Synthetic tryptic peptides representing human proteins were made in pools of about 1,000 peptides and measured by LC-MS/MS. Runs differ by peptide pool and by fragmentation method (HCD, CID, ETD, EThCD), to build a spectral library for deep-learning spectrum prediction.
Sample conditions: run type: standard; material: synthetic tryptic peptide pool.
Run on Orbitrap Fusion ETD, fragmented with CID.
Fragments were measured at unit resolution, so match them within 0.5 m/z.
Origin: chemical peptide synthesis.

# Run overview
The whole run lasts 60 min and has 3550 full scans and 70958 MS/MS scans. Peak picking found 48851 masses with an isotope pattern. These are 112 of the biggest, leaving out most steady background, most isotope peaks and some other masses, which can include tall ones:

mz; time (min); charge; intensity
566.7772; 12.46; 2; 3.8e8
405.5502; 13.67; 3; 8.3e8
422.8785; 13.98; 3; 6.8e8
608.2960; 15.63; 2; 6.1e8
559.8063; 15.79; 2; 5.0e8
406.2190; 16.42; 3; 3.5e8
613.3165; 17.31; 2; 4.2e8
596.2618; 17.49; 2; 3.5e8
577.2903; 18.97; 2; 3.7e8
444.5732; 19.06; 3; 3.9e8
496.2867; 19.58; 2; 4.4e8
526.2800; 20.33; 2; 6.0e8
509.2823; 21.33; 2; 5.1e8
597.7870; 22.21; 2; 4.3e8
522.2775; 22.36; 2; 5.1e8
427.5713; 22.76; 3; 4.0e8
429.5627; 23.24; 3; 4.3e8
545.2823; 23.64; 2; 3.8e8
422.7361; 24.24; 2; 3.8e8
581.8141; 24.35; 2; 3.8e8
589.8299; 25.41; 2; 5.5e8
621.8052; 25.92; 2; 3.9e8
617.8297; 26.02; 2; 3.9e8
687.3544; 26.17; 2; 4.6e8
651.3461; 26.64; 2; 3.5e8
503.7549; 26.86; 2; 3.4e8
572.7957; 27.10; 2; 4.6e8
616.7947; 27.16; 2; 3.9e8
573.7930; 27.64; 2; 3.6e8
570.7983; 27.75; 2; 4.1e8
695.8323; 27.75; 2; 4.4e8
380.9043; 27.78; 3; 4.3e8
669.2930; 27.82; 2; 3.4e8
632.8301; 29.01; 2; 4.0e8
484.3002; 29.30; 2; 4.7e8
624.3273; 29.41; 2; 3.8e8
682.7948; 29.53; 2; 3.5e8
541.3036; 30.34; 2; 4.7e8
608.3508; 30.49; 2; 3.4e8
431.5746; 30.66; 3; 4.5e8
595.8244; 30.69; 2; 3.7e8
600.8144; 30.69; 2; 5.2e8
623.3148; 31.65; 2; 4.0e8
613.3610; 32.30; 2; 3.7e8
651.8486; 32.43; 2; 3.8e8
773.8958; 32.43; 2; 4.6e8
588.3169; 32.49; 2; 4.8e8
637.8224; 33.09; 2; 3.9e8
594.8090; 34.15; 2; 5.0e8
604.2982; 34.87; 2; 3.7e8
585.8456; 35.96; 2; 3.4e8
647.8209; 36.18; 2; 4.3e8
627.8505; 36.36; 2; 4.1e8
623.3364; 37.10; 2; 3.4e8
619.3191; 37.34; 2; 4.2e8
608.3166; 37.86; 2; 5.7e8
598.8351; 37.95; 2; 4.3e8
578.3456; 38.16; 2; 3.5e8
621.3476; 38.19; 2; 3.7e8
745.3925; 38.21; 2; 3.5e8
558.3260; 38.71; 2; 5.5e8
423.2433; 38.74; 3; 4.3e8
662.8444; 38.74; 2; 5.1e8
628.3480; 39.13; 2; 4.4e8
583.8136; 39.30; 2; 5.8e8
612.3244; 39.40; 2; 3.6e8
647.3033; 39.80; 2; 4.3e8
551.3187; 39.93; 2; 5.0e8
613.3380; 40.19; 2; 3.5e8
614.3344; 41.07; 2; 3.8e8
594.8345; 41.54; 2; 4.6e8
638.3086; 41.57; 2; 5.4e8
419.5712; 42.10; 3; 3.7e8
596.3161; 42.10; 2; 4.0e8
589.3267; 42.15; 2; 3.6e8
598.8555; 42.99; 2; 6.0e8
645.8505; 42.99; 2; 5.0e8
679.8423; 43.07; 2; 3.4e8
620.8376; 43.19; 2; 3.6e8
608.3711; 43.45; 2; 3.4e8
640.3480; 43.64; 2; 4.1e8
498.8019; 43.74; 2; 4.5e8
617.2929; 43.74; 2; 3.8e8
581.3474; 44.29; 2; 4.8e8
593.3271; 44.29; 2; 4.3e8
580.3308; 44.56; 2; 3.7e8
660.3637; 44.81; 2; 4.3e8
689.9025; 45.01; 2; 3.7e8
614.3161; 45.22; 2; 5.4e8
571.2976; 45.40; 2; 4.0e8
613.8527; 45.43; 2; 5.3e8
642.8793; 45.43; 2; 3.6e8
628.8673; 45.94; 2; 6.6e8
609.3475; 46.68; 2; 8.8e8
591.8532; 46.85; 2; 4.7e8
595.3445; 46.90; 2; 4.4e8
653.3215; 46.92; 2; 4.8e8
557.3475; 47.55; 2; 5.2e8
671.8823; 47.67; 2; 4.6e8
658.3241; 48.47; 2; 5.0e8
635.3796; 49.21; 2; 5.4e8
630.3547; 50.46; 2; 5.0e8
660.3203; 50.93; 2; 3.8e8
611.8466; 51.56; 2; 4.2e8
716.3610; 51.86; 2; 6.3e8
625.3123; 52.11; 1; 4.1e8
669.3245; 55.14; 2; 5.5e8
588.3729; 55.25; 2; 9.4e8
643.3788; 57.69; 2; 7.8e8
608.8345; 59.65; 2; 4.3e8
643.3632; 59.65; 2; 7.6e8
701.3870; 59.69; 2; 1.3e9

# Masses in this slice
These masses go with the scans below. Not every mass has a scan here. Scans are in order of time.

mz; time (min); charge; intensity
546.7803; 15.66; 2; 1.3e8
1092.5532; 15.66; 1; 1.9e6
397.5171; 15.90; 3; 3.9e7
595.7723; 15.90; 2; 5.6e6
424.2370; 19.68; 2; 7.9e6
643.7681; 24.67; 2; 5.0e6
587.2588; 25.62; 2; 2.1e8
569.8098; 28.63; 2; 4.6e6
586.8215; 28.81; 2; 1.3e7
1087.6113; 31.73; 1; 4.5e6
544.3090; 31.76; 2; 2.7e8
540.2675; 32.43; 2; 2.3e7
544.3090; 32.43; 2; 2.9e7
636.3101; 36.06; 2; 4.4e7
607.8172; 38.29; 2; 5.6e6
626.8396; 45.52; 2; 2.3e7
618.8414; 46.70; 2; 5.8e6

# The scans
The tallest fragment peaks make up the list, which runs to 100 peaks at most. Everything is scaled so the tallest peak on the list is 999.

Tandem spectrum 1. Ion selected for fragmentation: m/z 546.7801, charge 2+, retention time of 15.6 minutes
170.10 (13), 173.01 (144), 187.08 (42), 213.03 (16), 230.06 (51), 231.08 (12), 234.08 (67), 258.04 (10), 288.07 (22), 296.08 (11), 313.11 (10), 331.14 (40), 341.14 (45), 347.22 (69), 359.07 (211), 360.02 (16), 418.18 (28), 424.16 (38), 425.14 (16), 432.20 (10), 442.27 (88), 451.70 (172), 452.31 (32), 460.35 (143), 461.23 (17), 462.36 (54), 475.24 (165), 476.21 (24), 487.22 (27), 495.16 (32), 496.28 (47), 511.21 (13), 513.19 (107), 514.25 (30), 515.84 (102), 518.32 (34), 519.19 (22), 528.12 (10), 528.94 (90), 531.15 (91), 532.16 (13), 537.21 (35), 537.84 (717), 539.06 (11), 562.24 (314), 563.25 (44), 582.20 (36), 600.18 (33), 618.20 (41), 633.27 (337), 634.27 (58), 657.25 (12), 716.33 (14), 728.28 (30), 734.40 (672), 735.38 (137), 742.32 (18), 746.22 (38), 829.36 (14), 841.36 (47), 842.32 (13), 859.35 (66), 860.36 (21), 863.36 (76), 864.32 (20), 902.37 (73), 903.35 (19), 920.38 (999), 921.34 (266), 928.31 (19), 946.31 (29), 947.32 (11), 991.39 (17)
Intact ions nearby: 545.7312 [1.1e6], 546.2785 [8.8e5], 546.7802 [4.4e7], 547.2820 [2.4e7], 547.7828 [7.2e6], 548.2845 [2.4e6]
Call: TAGETASGALSK (confident)
Explained peaks: 920.38 [y10], 537.84 [precursor-H2O^2], 734.40 [y8], 633.27 [y7], 562.24 [y6], 921.34 [y10 M+1], 359.07 [b4], 451.70 [y10-H2O^2], 475.24 [y5], 173.01 [b2], 735.38 [y8 M+1], 513.19 [b6-H2O], 531.15 [b6], 442.27 [b5-H2O], 863.36 [y9], 902.37 [y10-H2O], 347.22 [y3], 234.08 [y2], 859.35 [b10], 634.27 [y7 M+1], 230.06 [b3], 496.28 [y11^2], 841.36 [b10-H2O], 341.14 [b4-H2O], 563.25 [y6 M+1], 618.20 [b7], 331.14 [a4], 746.22 [b9], 600.18 [b7-H2O], 728.28 [b9-H2O], 514.25 [b6-H2O M+1], 946.31 [b11], 418.18 [y4], 476.21 [y5 M+1], 860.36 [b10 M+1], 864.32 [y9 M+1], 360.02 [b4 M+1], 842.32 [b10-H2O M+1], 532.16 [b6 M+1], 947.32 [b11 M+1]

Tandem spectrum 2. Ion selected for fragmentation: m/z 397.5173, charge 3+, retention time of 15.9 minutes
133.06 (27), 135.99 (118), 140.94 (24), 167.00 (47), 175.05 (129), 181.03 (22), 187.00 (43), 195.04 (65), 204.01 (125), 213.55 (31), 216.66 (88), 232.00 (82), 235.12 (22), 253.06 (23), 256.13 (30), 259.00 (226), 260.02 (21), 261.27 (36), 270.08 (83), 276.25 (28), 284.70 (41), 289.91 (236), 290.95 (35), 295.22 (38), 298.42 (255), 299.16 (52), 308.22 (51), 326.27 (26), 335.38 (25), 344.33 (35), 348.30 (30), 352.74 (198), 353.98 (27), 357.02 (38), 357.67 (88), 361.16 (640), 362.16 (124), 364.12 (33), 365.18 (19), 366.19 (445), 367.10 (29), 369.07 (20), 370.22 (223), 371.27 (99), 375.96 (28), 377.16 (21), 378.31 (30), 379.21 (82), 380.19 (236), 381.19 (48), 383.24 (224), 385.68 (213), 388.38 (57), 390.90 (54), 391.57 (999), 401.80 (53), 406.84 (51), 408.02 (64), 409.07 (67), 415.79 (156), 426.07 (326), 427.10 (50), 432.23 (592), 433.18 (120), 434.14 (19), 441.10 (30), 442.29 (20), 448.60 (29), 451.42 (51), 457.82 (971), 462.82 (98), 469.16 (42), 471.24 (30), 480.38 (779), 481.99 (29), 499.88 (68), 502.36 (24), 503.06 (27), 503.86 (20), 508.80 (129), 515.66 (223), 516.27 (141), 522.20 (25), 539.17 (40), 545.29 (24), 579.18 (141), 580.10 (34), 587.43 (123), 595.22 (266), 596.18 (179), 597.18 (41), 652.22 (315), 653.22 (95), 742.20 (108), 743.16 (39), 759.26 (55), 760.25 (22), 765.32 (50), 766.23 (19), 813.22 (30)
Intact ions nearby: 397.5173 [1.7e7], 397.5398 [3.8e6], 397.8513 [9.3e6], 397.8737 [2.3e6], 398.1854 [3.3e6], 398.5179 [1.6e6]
Call: C(+57.02)AGHLGYAADR (confident)
Explained peaks: 391.57 [precursor-H2O^3], 480.38 [y9^2], 361.16 [y3], 432.23 [y4], 426.07 [b4], 652.22 [y6], 595.22 [y5], 298.42 [y5^2 or b6^2], 380.19 [b7^2], 383.24 [y7^2], 515.66 [y10^2], 415.79 [b8^2], 175.05 [y1], 508.80 [b10^2], 204.01 [a2], 362.16 [y3 M+1], 433.18 [y4 M+1], 135.99 [imm(Y)], 653.22 [y6 M+1], 216.66 [y4^2], 270.08 [b5^2], 232.00 [b2], 759.26 [b7], 427.10 [b4 M+1], 765.32 [y7], 539.17 [b5], 760.25 [b7 M+1], 766.23 [y7 M+1]

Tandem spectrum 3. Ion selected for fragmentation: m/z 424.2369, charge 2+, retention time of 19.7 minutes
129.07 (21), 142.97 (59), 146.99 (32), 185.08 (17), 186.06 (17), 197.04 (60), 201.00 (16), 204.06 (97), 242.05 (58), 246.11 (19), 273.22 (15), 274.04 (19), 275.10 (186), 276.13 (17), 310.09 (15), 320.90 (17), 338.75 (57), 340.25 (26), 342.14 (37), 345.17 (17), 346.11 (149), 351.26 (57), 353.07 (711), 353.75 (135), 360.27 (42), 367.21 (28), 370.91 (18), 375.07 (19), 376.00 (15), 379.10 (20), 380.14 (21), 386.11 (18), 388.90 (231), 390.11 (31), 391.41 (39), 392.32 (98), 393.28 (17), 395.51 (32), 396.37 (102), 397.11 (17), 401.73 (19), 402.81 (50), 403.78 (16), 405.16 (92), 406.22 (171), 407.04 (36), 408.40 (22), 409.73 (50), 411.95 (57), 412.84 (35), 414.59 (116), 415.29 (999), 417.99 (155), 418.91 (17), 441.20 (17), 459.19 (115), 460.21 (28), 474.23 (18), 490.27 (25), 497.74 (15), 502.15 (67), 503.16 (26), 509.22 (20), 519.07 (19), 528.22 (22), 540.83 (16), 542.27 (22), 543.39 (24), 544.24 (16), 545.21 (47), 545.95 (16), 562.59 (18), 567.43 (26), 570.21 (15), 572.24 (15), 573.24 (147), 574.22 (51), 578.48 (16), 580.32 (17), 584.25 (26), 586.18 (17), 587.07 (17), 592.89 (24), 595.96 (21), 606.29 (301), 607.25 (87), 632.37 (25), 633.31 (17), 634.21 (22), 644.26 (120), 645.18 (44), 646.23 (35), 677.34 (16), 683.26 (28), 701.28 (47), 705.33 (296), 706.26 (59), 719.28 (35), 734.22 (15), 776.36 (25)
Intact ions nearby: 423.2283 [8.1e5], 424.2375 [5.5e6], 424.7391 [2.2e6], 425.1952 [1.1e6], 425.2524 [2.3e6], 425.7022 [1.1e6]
Call: QLYPAQK (fairly confident)
Explained peaks: 415.29 [precursor-H2O^2], 606.29 [y5], 275.10 [y2], 346.11 [y3], 573.24 [b5], 405.16 [b3], 607.25 [y5 M+1], 502.15 [b4], 242.05 [b2], 574.22 [b5 M+1], 701.28 [b6], 545.21 [a5], 719.28 [y6], 146.99 [y1], 683.26 [b6-H2O], 503.16 [b4 M+1], 129.07 [y1-H2O]

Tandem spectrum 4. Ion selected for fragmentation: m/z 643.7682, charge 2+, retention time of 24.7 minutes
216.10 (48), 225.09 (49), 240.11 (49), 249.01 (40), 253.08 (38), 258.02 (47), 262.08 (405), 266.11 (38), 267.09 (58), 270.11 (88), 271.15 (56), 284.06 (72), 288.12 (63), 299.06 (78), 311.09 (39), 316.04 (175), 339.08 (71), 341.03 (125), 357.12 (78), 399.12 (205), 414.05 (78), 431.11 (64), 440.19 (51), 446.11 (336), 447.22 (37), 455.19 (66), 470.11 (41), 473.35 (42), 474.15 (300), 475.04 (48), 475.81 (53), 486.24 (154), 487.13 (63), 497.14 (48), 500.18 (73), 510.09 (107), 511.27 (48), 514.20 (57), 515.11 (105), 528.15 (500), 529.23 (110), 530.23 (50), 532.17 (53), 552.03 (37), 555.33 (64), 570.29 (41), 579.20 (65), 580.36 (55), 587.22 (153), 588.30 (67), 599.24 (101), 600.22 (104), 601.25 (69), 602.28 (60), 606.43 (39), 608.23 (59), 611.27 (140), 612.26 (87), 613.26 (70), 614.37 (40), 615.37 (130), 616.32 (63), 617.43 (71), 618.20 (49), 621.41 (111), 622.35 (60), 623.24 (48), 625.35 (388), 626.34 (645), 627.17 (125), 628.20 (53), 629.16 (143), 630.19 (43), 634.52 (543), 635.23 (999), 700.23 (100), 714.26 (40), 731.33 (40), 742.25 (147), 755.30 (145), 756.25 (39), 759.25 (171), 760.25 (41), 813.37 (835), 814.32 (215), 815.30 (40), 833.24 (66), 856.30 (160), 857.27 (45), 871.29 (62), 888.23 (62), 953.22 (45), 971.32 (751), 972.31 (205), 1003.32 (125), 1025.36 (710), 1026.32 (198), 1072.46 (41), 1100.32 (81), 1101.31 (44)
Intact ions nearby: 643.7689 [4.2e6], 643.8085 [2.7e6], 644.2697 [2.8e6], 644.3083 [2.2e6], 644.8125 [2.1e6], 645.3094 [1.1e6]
Call: WEDTNIEDQH (confident)
Explained peaks: 971.32 [y8], 634.52 [precursor-H2O^2], 528.15 [y4], 399.12 [y3], 972.31 [y8 M+1], 316.04 [b2], 759.25 [b6], 856.30 [y7], 486.24 [y8^2], 742.25 [b6-NH3], 755.30 [y6], 629.16 [b5-NH3], 1003.32 [b8], 529.23 [y4 M+1], 510.09 [y4-H2O], 515.11 [b4-NH3], 1100.32 [y9], 284.06 [y2], 431.11 [b3], 288.12 [a2], 871.29 [b7-NH3], 888.23 [b7], 514.20 [b4-H2O], 532.17 [b4], 511.27 [y4-H2O M+1], 857.27 [y7 M+1], 1101.31 [y9 M+1], 630.19 [b5-NH3 M+1], 760.25 [b6 M+1], 756.25 [y6 M+1], 266.11 [y2-H2O]

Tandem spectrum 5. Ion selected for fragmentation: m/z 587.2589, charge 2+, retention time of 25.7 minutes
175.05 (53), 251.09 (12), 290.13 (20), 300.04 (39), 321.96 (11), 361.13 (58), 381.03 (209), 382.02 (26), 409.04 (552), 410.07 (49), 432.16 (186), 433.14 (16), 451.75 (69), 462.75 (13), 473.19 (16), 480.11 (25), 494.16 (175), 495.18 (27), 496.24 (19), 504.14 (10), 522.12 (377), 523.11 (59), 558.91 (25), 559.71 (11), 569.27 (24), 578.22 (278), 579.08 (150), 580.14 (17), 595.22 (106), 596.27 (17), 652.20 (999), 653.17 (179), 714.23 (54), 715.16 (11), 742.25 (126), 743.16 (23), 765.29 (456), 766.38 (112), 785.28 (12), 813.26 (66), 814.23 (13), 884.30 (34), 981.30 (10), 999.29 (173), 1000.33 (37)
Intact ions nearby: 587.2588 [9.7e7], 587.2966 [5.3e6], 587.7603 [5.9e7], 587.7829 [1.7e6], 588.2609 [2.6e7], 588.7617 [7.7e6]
Against scan 2, the neutral mass is about 17.03 Da lighter. The peaks in common include that scan's y1, y3, y4, y5, y6, y7 and y9^2. Moved by the same mass: scan 2's b4 to 409.04, b5 to 522.12, b7 to 742.25.
Call: C(+39.99)AGHLGYAADR (leaning)
Explained peaks: 652.20 [y6], 409.04 [b4], 765.29 [y7], 522.12 [b5], 381.03 [a4], 432.16 [y4], 653.17 [y6 M+1], 494.16 [a5], 999.29 [b10], 742.25 [b7], 766.38 [y7 M+1], 595.22 [y5], 451.75 [y8^2], 813.26 [b8], 523.11 [b5 M+1], 361.13 [y3], 714.23 [a7], 175.05 [y1], 410.07 [b4 M+1], 1000.33 [b10 M+1], 884.30 [b9], 480.11 [y9^2], 743.16 [b7 M+1], 290.13 [y2], 596.27 [y5 M+1], 433.14 [y4 M+1], 814.23 [b8 M+1], 981.30 [b10-H2O], 504.14 [b5-H2O]

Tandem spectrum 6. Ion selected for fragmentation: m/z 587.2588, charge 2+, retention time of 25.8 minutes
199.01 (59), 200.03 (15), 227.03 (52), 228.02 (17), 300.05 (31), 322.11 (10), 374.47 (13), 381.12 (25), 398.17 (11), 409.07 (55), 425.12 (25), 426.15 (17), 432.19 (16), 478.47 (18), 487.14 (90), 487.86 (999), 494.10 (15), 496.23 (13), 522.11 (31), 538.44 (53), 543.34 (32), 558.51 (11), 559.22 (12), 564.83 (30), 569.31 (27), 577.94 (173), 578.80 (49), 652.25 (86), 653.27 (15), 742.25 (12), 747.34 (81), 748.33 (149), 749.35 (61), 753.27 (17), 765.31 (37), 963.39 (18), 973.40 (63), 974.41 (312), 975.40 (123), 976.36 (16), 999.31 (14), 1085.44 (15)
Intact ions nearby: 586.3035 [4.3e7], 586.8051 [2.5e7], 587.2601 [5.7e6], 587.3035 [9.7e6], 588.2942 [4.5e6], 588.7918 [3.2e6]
Compared with scan 2, the neutral mass is about 17.03 Da lighter. The peaks in common include scan 2's y4, y6 and y7. Shifted by that mass: scan 2's b4 to 409.07, b5 to 522.11, b7 to 742.25.
Call: C(+39.99)AGHLGYAADR (leaning)
Explained peaks: 577.94 [precursor-H2O^2], 748.33 [y7-NH3], 652.25 [y6], 747.34 [y7-H2O], 749.35 [y7-NH3 M+1], 409.07 [b4], 765.31 [y7], 522.11 [b5], 381.12 [a4], 432.19 [y4], 653.27 [y6 M+1], 999.31 [b10], 742.25 [b7]

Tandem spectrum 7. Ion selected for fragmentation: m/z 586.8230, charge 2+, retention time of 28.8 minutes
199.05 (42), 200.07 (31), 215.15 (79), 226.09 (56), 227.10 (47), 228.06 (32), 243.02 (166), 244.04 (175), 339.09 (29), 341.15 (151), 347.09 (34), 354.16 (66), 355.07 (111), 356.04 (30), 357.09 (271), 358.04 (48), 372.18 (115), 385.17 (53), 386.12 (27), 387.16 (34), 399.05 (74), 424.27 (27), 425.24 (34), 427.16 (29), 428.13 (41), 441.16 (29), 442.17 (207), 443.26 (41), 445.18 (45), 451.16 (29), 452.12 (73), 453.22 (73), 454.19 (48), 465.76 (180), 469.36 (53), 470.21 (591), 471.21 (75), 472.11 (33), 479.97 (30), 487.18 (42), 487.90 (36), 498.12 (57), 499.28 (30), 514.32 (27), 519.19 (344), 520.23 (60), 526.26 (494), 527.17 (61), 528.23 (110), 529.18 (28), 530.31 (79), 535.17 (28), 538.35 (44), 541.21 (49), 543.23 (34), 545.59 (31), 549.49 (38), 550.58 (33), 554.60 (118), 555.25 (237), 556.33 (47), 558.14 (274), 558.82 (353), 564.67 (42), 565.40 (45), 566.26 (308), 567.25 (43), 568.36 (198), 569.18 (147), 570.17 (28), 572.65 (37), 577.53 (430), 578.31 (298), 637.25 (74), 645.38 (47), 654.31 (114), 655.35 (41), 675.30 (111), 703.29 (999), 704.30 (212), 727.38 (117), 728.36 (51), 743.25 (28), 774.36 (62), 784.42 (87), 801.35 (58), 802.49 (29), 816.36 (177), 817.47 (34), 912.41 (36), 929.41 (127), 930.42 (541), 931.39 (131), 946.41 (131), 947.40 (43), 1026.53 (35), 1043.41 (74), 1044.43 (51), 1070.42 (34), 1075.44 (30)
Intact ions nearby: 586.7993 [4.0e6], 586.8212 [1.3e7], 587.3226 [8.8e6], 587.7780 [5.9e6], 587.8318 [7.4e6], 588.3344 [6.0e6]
Call: IENLIAM(+15.99)QPK (confident)
Explained peaks: 703.29 [y6], 470.21 [b4], 930.42 [y8], 577.53 [precursor-H2O^2], 519.19 [y4], 566.26 [b5-NH3], 357.09 [b3], 555.25 [a5], 704.30 [y6 M+1], 442.17 [a4], 465.76 [y8^2], 816.36 [y7], 244.04 [y2], 243.02 [b2], 931.39 [y8 M+1], 929.41 [b8], 372.18 [y3], 654.31 [b6], 355.07 [y3-NH3], 215.15 [a2], 471.21 [b4 M+1], 637.25 [b6-NH3], 452.12 [b4-H2O], 354.16 [y3-H2O], 520.23 [y4 M+1], 801.35 [b7], 358.04 [b3 M+1], 567.25 [b5-NH3 M+1], 655.35 [b6 M+1], 1026.53 [b9], 817.47 [y7 M+1], 356.04 [y3-NH3 M+1], 802.49 [b7 M+1], 339.09 [b3-H2O]

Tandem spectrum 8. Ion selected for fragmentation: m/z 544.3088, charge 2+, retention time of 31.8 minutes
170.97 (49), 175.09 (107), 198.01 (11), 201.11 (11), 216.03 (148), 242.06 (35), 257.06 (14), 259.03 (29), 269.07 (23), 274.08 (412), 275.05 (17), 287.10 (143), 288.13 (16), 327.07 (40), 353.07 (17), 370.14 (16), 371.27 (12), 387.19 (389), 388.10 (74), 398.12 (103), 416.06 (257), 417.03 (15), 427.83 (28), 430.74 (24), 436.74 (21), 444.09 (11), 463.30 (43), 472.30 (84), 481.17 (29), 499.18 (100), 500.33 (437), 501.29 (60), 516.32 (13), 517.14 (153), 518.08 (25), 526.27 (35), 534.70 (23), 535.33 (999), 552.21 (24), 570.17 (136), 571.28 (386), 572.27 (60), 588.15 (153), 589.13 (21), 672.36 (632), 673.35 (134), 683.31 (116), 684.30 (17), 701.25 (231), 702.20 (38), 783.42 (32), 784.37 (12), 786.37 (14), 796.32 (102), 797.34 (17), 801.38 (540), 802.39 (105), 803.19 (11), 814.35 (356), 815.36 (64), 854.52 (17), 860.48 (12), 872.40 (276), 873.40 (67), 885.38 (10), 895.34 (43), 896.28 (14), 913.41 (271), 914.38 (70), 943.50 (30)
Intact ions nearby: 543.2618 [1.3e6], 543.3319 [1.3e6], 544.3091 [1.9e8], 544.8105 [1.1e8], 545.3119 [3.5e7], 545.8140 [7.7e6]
Call: SGAAETALLVR (confident)
Explained peaks: 535.33 [precursor-H2O^2], 672.36 [y6], 801.38 [y7], 500.33 [y4], 274.08 [y2], 387.19 [y3], 571.28 [y5], 814.35 [b9], 872.40 [y8], 913.41 [b10], 416.06 [b5], 701.25 [b8], 588.15 [b7], 517.14 [b6], 216.03 [b3], 287.10 [b4], 570.17 [b7-H2O], 673.35 [y6 M+1], 683.31 [b8-H2O], 175.09 [y1], 802.39 [y7 M+1], 398.12 [b5-H2O], 796.32 [b9-H2O], 499.18 [b6-H2O], 472.30 [y9^2], 914.38 [b10 M+1], 873.40 [y8 M+1], 815.36 [b9 M+1], 572.27 [y5 M+1], 501.29 [y4 M+1], 895.34 [b10-H2O], 702.20 [b8 M+1], 783.42 [y7-H2O], 943.50 [y9], 259.03 [a4], 518.08 [b6 M+1], 269.07 [b4-H2O], 589.13 [b7 M+1], 436.74 [y8^2], 684.30 [b8-H2O M+1], 797.34 [b9-H2O M+1], 417.03 [b5 M+1], 896.28 [b10-H2O M+1]

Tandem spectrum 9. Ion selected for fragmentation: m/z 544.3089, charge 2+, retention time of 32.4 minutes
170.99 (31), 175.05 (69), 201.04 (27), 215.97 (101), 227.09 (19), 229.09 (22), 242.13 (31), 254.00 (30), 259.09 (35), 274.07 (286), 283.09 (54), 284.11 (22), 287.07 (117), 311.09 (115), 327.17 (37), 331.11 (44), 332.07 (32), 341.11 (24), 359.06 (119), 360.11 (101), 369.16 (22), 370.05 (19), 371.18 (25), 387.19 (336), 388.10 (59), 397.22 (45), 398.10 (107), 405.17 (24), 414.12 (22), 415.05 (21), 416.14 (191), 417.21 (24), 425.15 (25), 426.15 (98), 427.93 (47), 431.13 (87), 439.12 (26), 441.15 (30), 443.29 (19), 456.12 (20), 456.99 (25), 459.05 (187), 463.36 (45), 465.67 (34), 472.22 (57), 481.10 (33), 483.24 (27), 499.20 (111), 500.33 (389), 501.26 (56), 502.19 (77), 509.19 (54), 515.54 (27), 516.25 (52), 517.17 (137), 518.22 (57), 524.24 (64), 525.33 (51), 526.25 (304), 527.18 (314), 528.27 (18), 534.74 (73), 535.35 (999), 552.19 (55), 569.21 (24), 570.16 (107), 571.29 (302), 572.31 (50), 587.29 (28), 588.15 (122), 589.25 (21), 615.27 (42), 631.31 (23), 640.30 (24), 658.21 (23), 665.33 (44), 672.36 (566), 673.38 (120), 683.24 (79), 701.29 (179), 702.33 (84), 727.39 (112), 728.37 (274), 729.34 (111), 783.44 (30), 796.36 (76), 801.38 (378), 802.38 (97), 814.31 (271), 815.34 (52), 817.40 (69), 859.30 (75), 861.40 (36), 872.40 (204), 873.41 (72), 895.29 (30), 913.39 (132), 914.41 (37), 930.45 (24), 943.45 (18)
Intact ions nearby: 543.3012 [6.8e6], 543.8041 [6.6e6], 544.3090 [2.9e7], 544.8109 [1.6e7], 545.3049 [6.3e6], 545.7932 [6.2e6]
Same precursor as scan 8. The peaks in common include scan 8's y2, y3, y4, y5, y6, y7, y8 and y9.
Call: SGAAETALLVR (confident)
Explained peaks: 535.35 [precursor-H2O^2], 672.36 [y6], 500.33 [y4], 801.38 [y7], 387.19 [y3], 571.29 [y5], 274.07 [y2], 814.31 [b9], 872.40 [y8], 416.14 [b5], 701.29 [b8], 517.17 [b6], 913.39 [b10], 588.15 [b7], 673.38 [y6 M+1], 287.07 [b4], 499.20 [b6-H2O], 398.10 [b5-H2O], 570.16 [b7-H2O], 215.97 [b3], 802.38 [y7 M+1], 702.33 [b8 M+1], 683.24 [b8-H2O], 796.36 [b9-H2O], 873.41 [y8 M+1], 175.05 [y1], 518.22 [b6 M+1], 501.26 [y4 M+1], 815.34 [b9 M+1], 572.31 [y5 M+1], 914.41 [b10 M+1], 259.09 [a4], 783.44 [y7-H2O], 483.24 [y4-NH3], 417.21 [b5 M+1], 369.16 [y3-H2O], 589.25 [b7 M+1], 943.45 [y9]

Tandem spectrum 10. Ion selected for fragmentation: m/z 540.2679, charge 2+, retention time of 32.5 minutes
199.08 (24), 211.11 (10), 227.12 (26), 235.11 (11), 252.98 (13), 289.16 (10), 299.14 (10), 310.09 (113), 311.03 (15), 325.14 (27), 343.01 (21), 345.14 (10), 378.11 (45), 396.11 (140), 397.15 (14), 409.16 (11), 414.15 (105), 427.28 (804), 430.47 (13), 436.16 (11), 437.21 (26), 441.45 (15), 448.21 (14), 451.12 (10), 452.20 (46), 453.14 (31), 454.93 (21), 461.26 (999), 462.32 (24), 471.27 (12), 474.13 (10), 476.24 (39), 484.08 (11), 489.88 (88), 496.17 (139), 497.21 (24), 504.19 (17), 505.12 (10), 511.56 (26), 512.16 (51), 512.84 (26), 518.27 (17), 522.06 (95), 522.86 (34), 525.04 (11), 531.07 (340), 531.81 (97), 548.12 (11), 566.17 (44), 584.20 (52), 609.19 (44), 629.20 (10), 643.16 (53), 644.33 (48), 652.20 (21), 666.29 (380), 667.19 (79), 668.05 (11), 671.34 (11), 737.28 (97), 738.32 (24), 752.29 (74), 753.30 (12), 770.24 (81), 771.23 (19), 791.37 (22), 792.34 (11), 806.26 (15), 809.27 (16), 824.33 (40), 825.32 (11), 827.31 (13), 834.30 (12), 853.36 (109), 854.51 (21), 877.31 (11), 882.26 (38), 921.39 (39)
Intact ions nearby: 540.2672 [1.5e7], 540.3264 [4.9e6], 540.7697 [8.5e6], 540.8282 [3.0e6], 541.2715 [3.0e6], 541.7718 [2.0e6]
Call: TGPSAGLWGPH (confident)
Explained peaks: 461.26 [y9^2], 666.29 [y6], 531.07 [precursor-H2O^2], 396.11 [b5-H2O], 496.17 [y4], 310.09 [y3], 414.15 [b5], 737.28 [y7], 489.88 [y10^2], 770.24 [b8], 667.19 [y6 M+1], 752.29 [b8-H2O], 584.20 [b7], 609.19 [y5], 566.17 [b7-H2O], 824.33 [y8], 921.39 [y9], 325.14 [b4-H2O], 738.32 [y7 M+1], 497.21 [y4 M+1], 343.01 [b4], 771.23 [b8 M+1], 397.15 [b5-H2O M+1], 753.30 [b8-H2O M+1], 825.32 [y8 M+1]

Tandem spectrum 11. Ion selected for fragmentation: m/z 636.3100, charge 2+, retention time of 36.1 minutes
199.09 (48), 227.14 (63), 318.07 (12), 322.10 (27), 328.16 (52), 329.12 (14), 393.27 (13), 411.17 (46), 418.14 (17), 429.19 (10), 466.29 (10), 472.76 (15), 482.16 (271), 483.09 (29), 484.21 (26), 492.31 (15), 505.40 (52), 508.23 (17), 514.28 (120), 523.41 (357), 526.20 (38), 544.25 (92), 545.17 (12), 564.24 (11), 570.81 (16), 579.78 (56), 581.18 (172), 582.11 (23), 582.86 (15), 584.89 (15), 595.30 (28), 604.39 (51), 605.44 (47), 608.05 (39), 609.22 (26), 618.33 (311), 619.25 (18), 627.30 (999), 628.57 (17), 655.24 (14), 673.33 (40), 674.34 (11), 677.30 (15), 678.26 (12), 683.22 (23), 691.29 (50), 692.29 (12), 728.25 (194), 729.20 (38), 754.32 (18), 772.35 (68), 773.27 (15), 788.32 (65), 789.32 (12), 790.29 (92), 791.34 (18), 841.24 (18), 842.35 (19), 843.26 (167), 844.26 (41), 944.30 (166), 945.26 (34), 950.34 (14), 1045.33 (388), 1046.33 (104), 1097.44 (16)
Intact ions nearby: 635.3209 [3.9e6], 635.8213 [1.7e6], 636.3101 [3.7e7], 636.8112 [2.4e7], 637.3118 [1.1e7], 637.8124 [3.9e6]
Call: LLTTDFVC(+57.02)M(+15.99)R (confident)
Explained peaks: 627.30 [precursor-H2O^2], 1045.33 [y8], 523.41 [y8^2], 482.16 [y3], 728.25 [y5], 581.18 [y4], 843.26 [y6], 944.30 [y7], 514.28 [y8-H2O^2], 1046.33 [y8 M+1], 544.25 [b5], 790.29 [b7], 772.35 [b7-H2O], 227.14 [b2], 579.78 [y9^2], 328.16 [b3], 691.29 [b6], 199.09 [a2], 411.17 [b4-H2O], 844.26 [y6 M+1], 673.33 [b6-H2O], 729.20 [y5 M+1], 526.20 [b5-H2O], 945.26 [y7 M+1], 483.09 [y3 M+1], 322.10 [y2], 582.11 [y4 M+1], 791.34 [b7 M+1], 1097.44 [b9], 773.27 [b7-H2O M+1], 692.29 [b6 M+1], 545.17 [b5 M+1], 674.34 [b6-H2O M+1]

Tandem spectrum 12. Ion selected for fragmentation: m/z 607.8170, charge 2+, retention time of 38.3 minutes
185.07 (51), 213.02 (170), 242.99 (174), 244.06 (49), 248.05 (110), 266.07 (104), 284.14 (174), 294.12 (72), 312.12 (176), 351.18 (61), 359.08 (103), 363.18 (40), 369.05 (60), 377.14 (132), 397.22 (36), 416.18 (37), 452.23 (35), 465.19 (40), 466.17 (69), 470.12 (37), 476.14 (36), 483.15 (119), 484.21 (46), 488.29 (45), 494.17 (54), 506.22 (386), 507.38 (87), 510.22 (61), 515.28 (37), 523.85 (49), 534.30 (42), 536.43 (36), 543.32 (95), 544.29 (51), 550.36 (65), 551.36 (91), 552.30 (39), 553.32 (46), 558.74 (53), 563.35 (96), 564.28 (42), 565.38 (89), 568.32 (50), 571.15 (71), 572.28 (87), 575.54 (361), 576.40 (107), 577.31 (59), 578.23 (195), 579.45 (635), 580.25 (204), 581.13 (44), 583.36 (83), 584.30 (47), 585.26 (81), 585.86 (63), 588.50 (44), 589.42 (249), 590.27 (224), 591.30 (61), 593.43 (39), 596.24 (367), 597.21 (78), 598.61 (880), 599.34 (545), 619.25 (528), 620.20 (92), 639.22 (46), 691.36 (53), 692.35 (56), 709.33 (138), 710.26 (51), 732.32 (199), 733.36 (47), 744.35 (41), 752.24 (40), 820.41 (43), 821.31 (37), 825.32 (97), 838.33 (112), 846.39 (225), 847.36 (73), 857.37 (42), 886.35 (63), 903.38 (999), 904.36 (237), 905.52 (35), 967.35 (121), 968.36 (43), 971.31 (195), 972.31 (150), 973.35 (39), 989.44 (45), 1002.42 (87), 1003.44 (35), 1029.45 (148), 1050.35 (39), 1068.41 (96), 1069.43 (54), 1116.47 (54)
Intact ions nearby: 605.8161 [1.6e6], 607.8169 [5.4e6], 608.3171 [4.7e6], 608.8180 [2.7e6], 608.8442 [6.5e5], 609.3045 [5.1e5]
Call: (+26.02)-EGVGNILEETK (tentative)
Explained peaks: 903.38 [y8], 598.61 [precursor-H2O^2], 619.25 [y5], 506.22 [y4], 596.24 [b6], 904.36 [y8 M+1], 846.39 [y7], 732.32 [y6], 578.23 [b6-H2O], 312.12 [b3], 284.14 [a3], 213.02 [b2], 709.33 [b7], 377.14 [y3], 967.35 [b9], 483.15 [b5], 838.33 [b8], 248.05 [y2], 359.08 [y3-H2O], 1068.41 [b10], 620.20 [y5 M+1], 507.38 [y4 M+1], 1002.42 [y9], 597.21 [b6 M+1], 847.36 [y7 M+1], 294.12 [b3-H2O], 466.17 [b5-NH3], 886.35 [y8-NH3], 351.18 [b4-H2O], 369.05 [b4], 692.35 [b7-NH3], 1069.43 [b10 M+1], 691.36 [b7-H2O], 710.26 [b7 M+1], 185.07 [a2], 733.36 [y6 M+1], 484.21 [b5 M+1], 968.36 [b9 M+1], 820.41 [b8-H2O], 465.19 [b5-H2O], 452.23 [y8^2], 1003.44 [y9 M+1]

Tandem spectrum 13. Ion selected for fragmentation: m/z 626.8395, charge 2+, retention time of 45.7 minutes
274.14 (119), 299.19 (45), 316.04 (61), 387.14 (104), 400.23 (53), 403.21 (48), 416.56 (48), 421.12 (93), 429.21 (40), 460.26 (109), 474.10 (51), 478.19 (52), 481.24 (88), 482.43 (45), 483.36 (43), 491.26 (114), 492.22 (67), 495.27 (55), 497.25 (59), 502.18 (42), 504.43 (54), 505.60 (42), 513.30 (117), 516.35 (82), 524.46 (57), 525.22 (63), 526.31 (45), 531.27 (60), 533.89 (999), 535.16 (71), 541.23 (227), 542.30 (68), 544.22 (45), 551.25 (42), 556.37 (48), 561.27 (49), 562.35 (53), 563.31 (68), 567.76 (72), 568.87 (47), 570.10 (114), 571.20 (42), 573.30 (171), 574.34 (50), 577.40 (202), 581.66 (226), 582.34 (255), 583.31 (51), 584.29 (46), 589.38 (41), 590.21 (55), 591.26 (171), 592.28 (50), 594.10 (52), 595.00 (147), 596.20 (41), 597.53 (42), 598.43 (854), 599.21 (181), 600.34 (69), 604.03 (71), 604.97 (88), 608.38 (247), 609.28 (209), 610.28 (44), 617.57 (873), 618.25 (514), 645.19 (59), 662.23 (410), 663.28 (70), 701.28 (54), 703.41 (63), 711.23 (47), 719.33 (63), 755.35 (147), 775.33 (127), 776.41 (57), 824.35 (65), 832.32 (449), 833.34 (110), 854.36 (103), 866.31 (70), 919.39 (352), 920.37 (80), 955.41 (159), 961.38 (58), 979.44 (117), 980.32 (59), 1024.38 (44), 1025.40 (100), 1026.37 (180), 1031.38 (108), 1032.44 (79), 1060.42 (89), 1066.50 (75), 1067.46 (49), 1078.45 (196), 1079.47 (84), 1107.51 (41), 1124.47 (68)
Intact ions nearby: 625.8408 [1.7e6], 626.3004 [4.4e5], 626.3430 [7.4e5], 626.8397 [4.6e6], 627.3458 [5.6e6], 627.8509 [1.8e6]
Call: VSFSGIQM(+15.99)LVR (confident)
Explained peaks: 533.89 [y9^2], 617.57 [precursor-H2O^2], 832.32 [y7], 662.23 [y5], 919.39 [y8], 577.40 [y10^2], 1078.45 [b10], 591.26 [b6], 775.33 [y6], 274.14 [y2], 979.44 [b9], 833.34 [y7 M+1], 460.26 [y8^2 or b5-H2O], 387.14 [y3], 421.12 [b4], 1060.42 [b10-H2O], 1079.47 [b10 M+1], 920.37 [y8 M+1], 1066.50 [y9], 866.31 [b8], 663.28 [y5 M+1], 719.33 [b7], 316.04 [b3-H2O], 645.19 [y5-NH3], 980.32 [b9 M+1], 961.38 [b9-H2O], 776.41 [y6 M+1], 701.28 [b7-H2O], 478.19 [b5], 592.28 [b6 M+1], 1067.46 [y9 M+1]

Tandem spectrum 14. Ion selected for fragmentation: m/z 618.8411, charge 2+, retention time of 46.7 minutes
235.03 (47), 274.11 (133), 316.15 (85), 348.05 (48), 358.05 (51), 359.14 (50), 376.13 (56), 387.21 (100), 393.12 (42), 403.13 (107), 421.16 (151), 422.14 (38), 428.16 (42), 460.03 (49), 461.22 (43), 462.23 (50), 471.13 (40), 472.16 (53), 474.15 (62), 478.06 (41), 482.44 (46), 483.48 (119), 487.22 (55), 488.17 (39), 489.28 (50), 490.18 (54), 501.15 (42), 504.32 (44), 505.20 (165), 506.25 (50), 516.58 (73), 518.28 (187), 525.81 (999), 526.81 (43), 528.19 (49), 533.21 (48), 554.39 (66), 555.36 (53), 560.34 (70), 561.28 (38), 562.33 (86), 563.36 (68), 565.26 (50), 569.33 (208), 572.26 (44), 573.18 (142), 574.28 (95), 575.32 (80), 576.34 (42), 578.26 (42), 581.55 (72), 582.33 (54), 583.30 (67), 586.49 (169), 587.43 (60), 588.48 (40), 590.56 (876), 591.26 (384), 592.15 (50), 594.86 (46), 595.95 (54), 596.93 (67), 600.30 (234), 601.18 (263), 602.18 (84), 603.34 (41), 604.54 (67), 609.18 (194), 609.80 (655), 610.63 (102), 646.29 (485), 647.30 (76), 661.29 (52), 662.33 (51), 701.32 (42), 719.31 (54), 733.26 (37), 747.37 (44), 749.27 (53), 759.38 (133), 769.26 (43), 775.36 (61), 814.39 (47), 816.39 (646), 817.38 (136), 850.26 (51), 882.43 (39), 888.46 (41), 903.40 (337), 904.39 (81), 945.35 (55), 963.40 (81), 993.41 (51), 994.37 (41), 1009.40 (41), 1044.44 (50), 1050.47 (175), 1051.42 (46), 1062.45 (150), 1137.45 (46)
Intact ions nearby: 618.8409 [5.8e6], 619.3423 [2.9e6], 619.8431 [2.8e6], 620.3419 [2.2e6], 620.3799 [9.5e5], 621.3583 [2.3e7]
Compared with scan 13, this peptide measures about 16.00 Da lighter. Shared peaks include that scan's b4, b5, b6, b7, y2 and y3. Shifted by that mass: scan 13's b8 to 850.26, b9 to 963.40, b10 to 1062.45, y5 to 646.29, y6 to 759.38.
Call: VSFSGIQMLVR (confident)
Explained peaks: 525.81 [y9^2], 609.80 [precursor-H2O^2], 816.39 [y7], 646.29 [y5], 591.26 [b6], 903.40 [y8], 569.33 [y10^2], 518.28 [y4], 1050.47 [y9], 421.16 [b4], 1062.45 [b10], 573.18 [b6-H2O], 817.38 [y7 M+1], 274.11 [y2], 759.38 [y6], 403.13 [b4-H2O], 387.21 [y3], 316.15 [b3-H2O], 904.39 [y8 M+1], 963.40 [b9], 647.30 [y5 M+1], 945.35 [b9-H2O], 719.31 [b7], 850.26 [b8], 1044.44 [b10-H2O], 592.15 [b6 M+1], 1137.45 [y10], 1051.42 [y9 M+1], 393.12 [a4], 701.32 [b7-H2O], 478.06 [b5], 422.14 [b4 M+1]

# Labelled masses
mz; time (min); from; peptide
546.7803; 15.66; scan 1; TAGETASGALSK
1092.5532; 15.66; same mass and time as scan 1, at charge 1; TAGETASGALSK
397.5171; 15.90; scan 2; C(+57.02)AGHLGYAADR
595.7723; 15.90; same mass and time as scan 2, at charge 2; C(+57.02)AGHLGYAADR
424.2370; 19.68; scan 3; QLYPAQK
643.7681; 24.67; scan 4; WEDTNIEDQH
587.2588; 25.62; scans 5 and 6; C(+39.99)AGHLGYAADR (uncertain)
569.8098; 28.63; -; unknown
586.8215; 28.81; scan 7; IENLIAM(+15.99)QPK
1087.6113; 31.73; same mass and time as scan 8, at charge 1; SGAAETALLVR
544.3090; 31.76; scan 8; SGAAETALLVR
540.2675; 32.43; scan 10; TGPSAGLWGPH
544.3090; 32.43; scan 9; SGAAETALLVR
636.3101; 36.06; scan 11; LLTTDFVC(+57.02)M(+15.99)R
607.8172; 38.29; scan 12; (+26.02)-EGVGNILEETK (uncertain)
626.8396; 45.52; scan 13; VSFSGIQM(+15.99)LVR
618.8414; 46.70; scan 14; VSFSGIQMLVR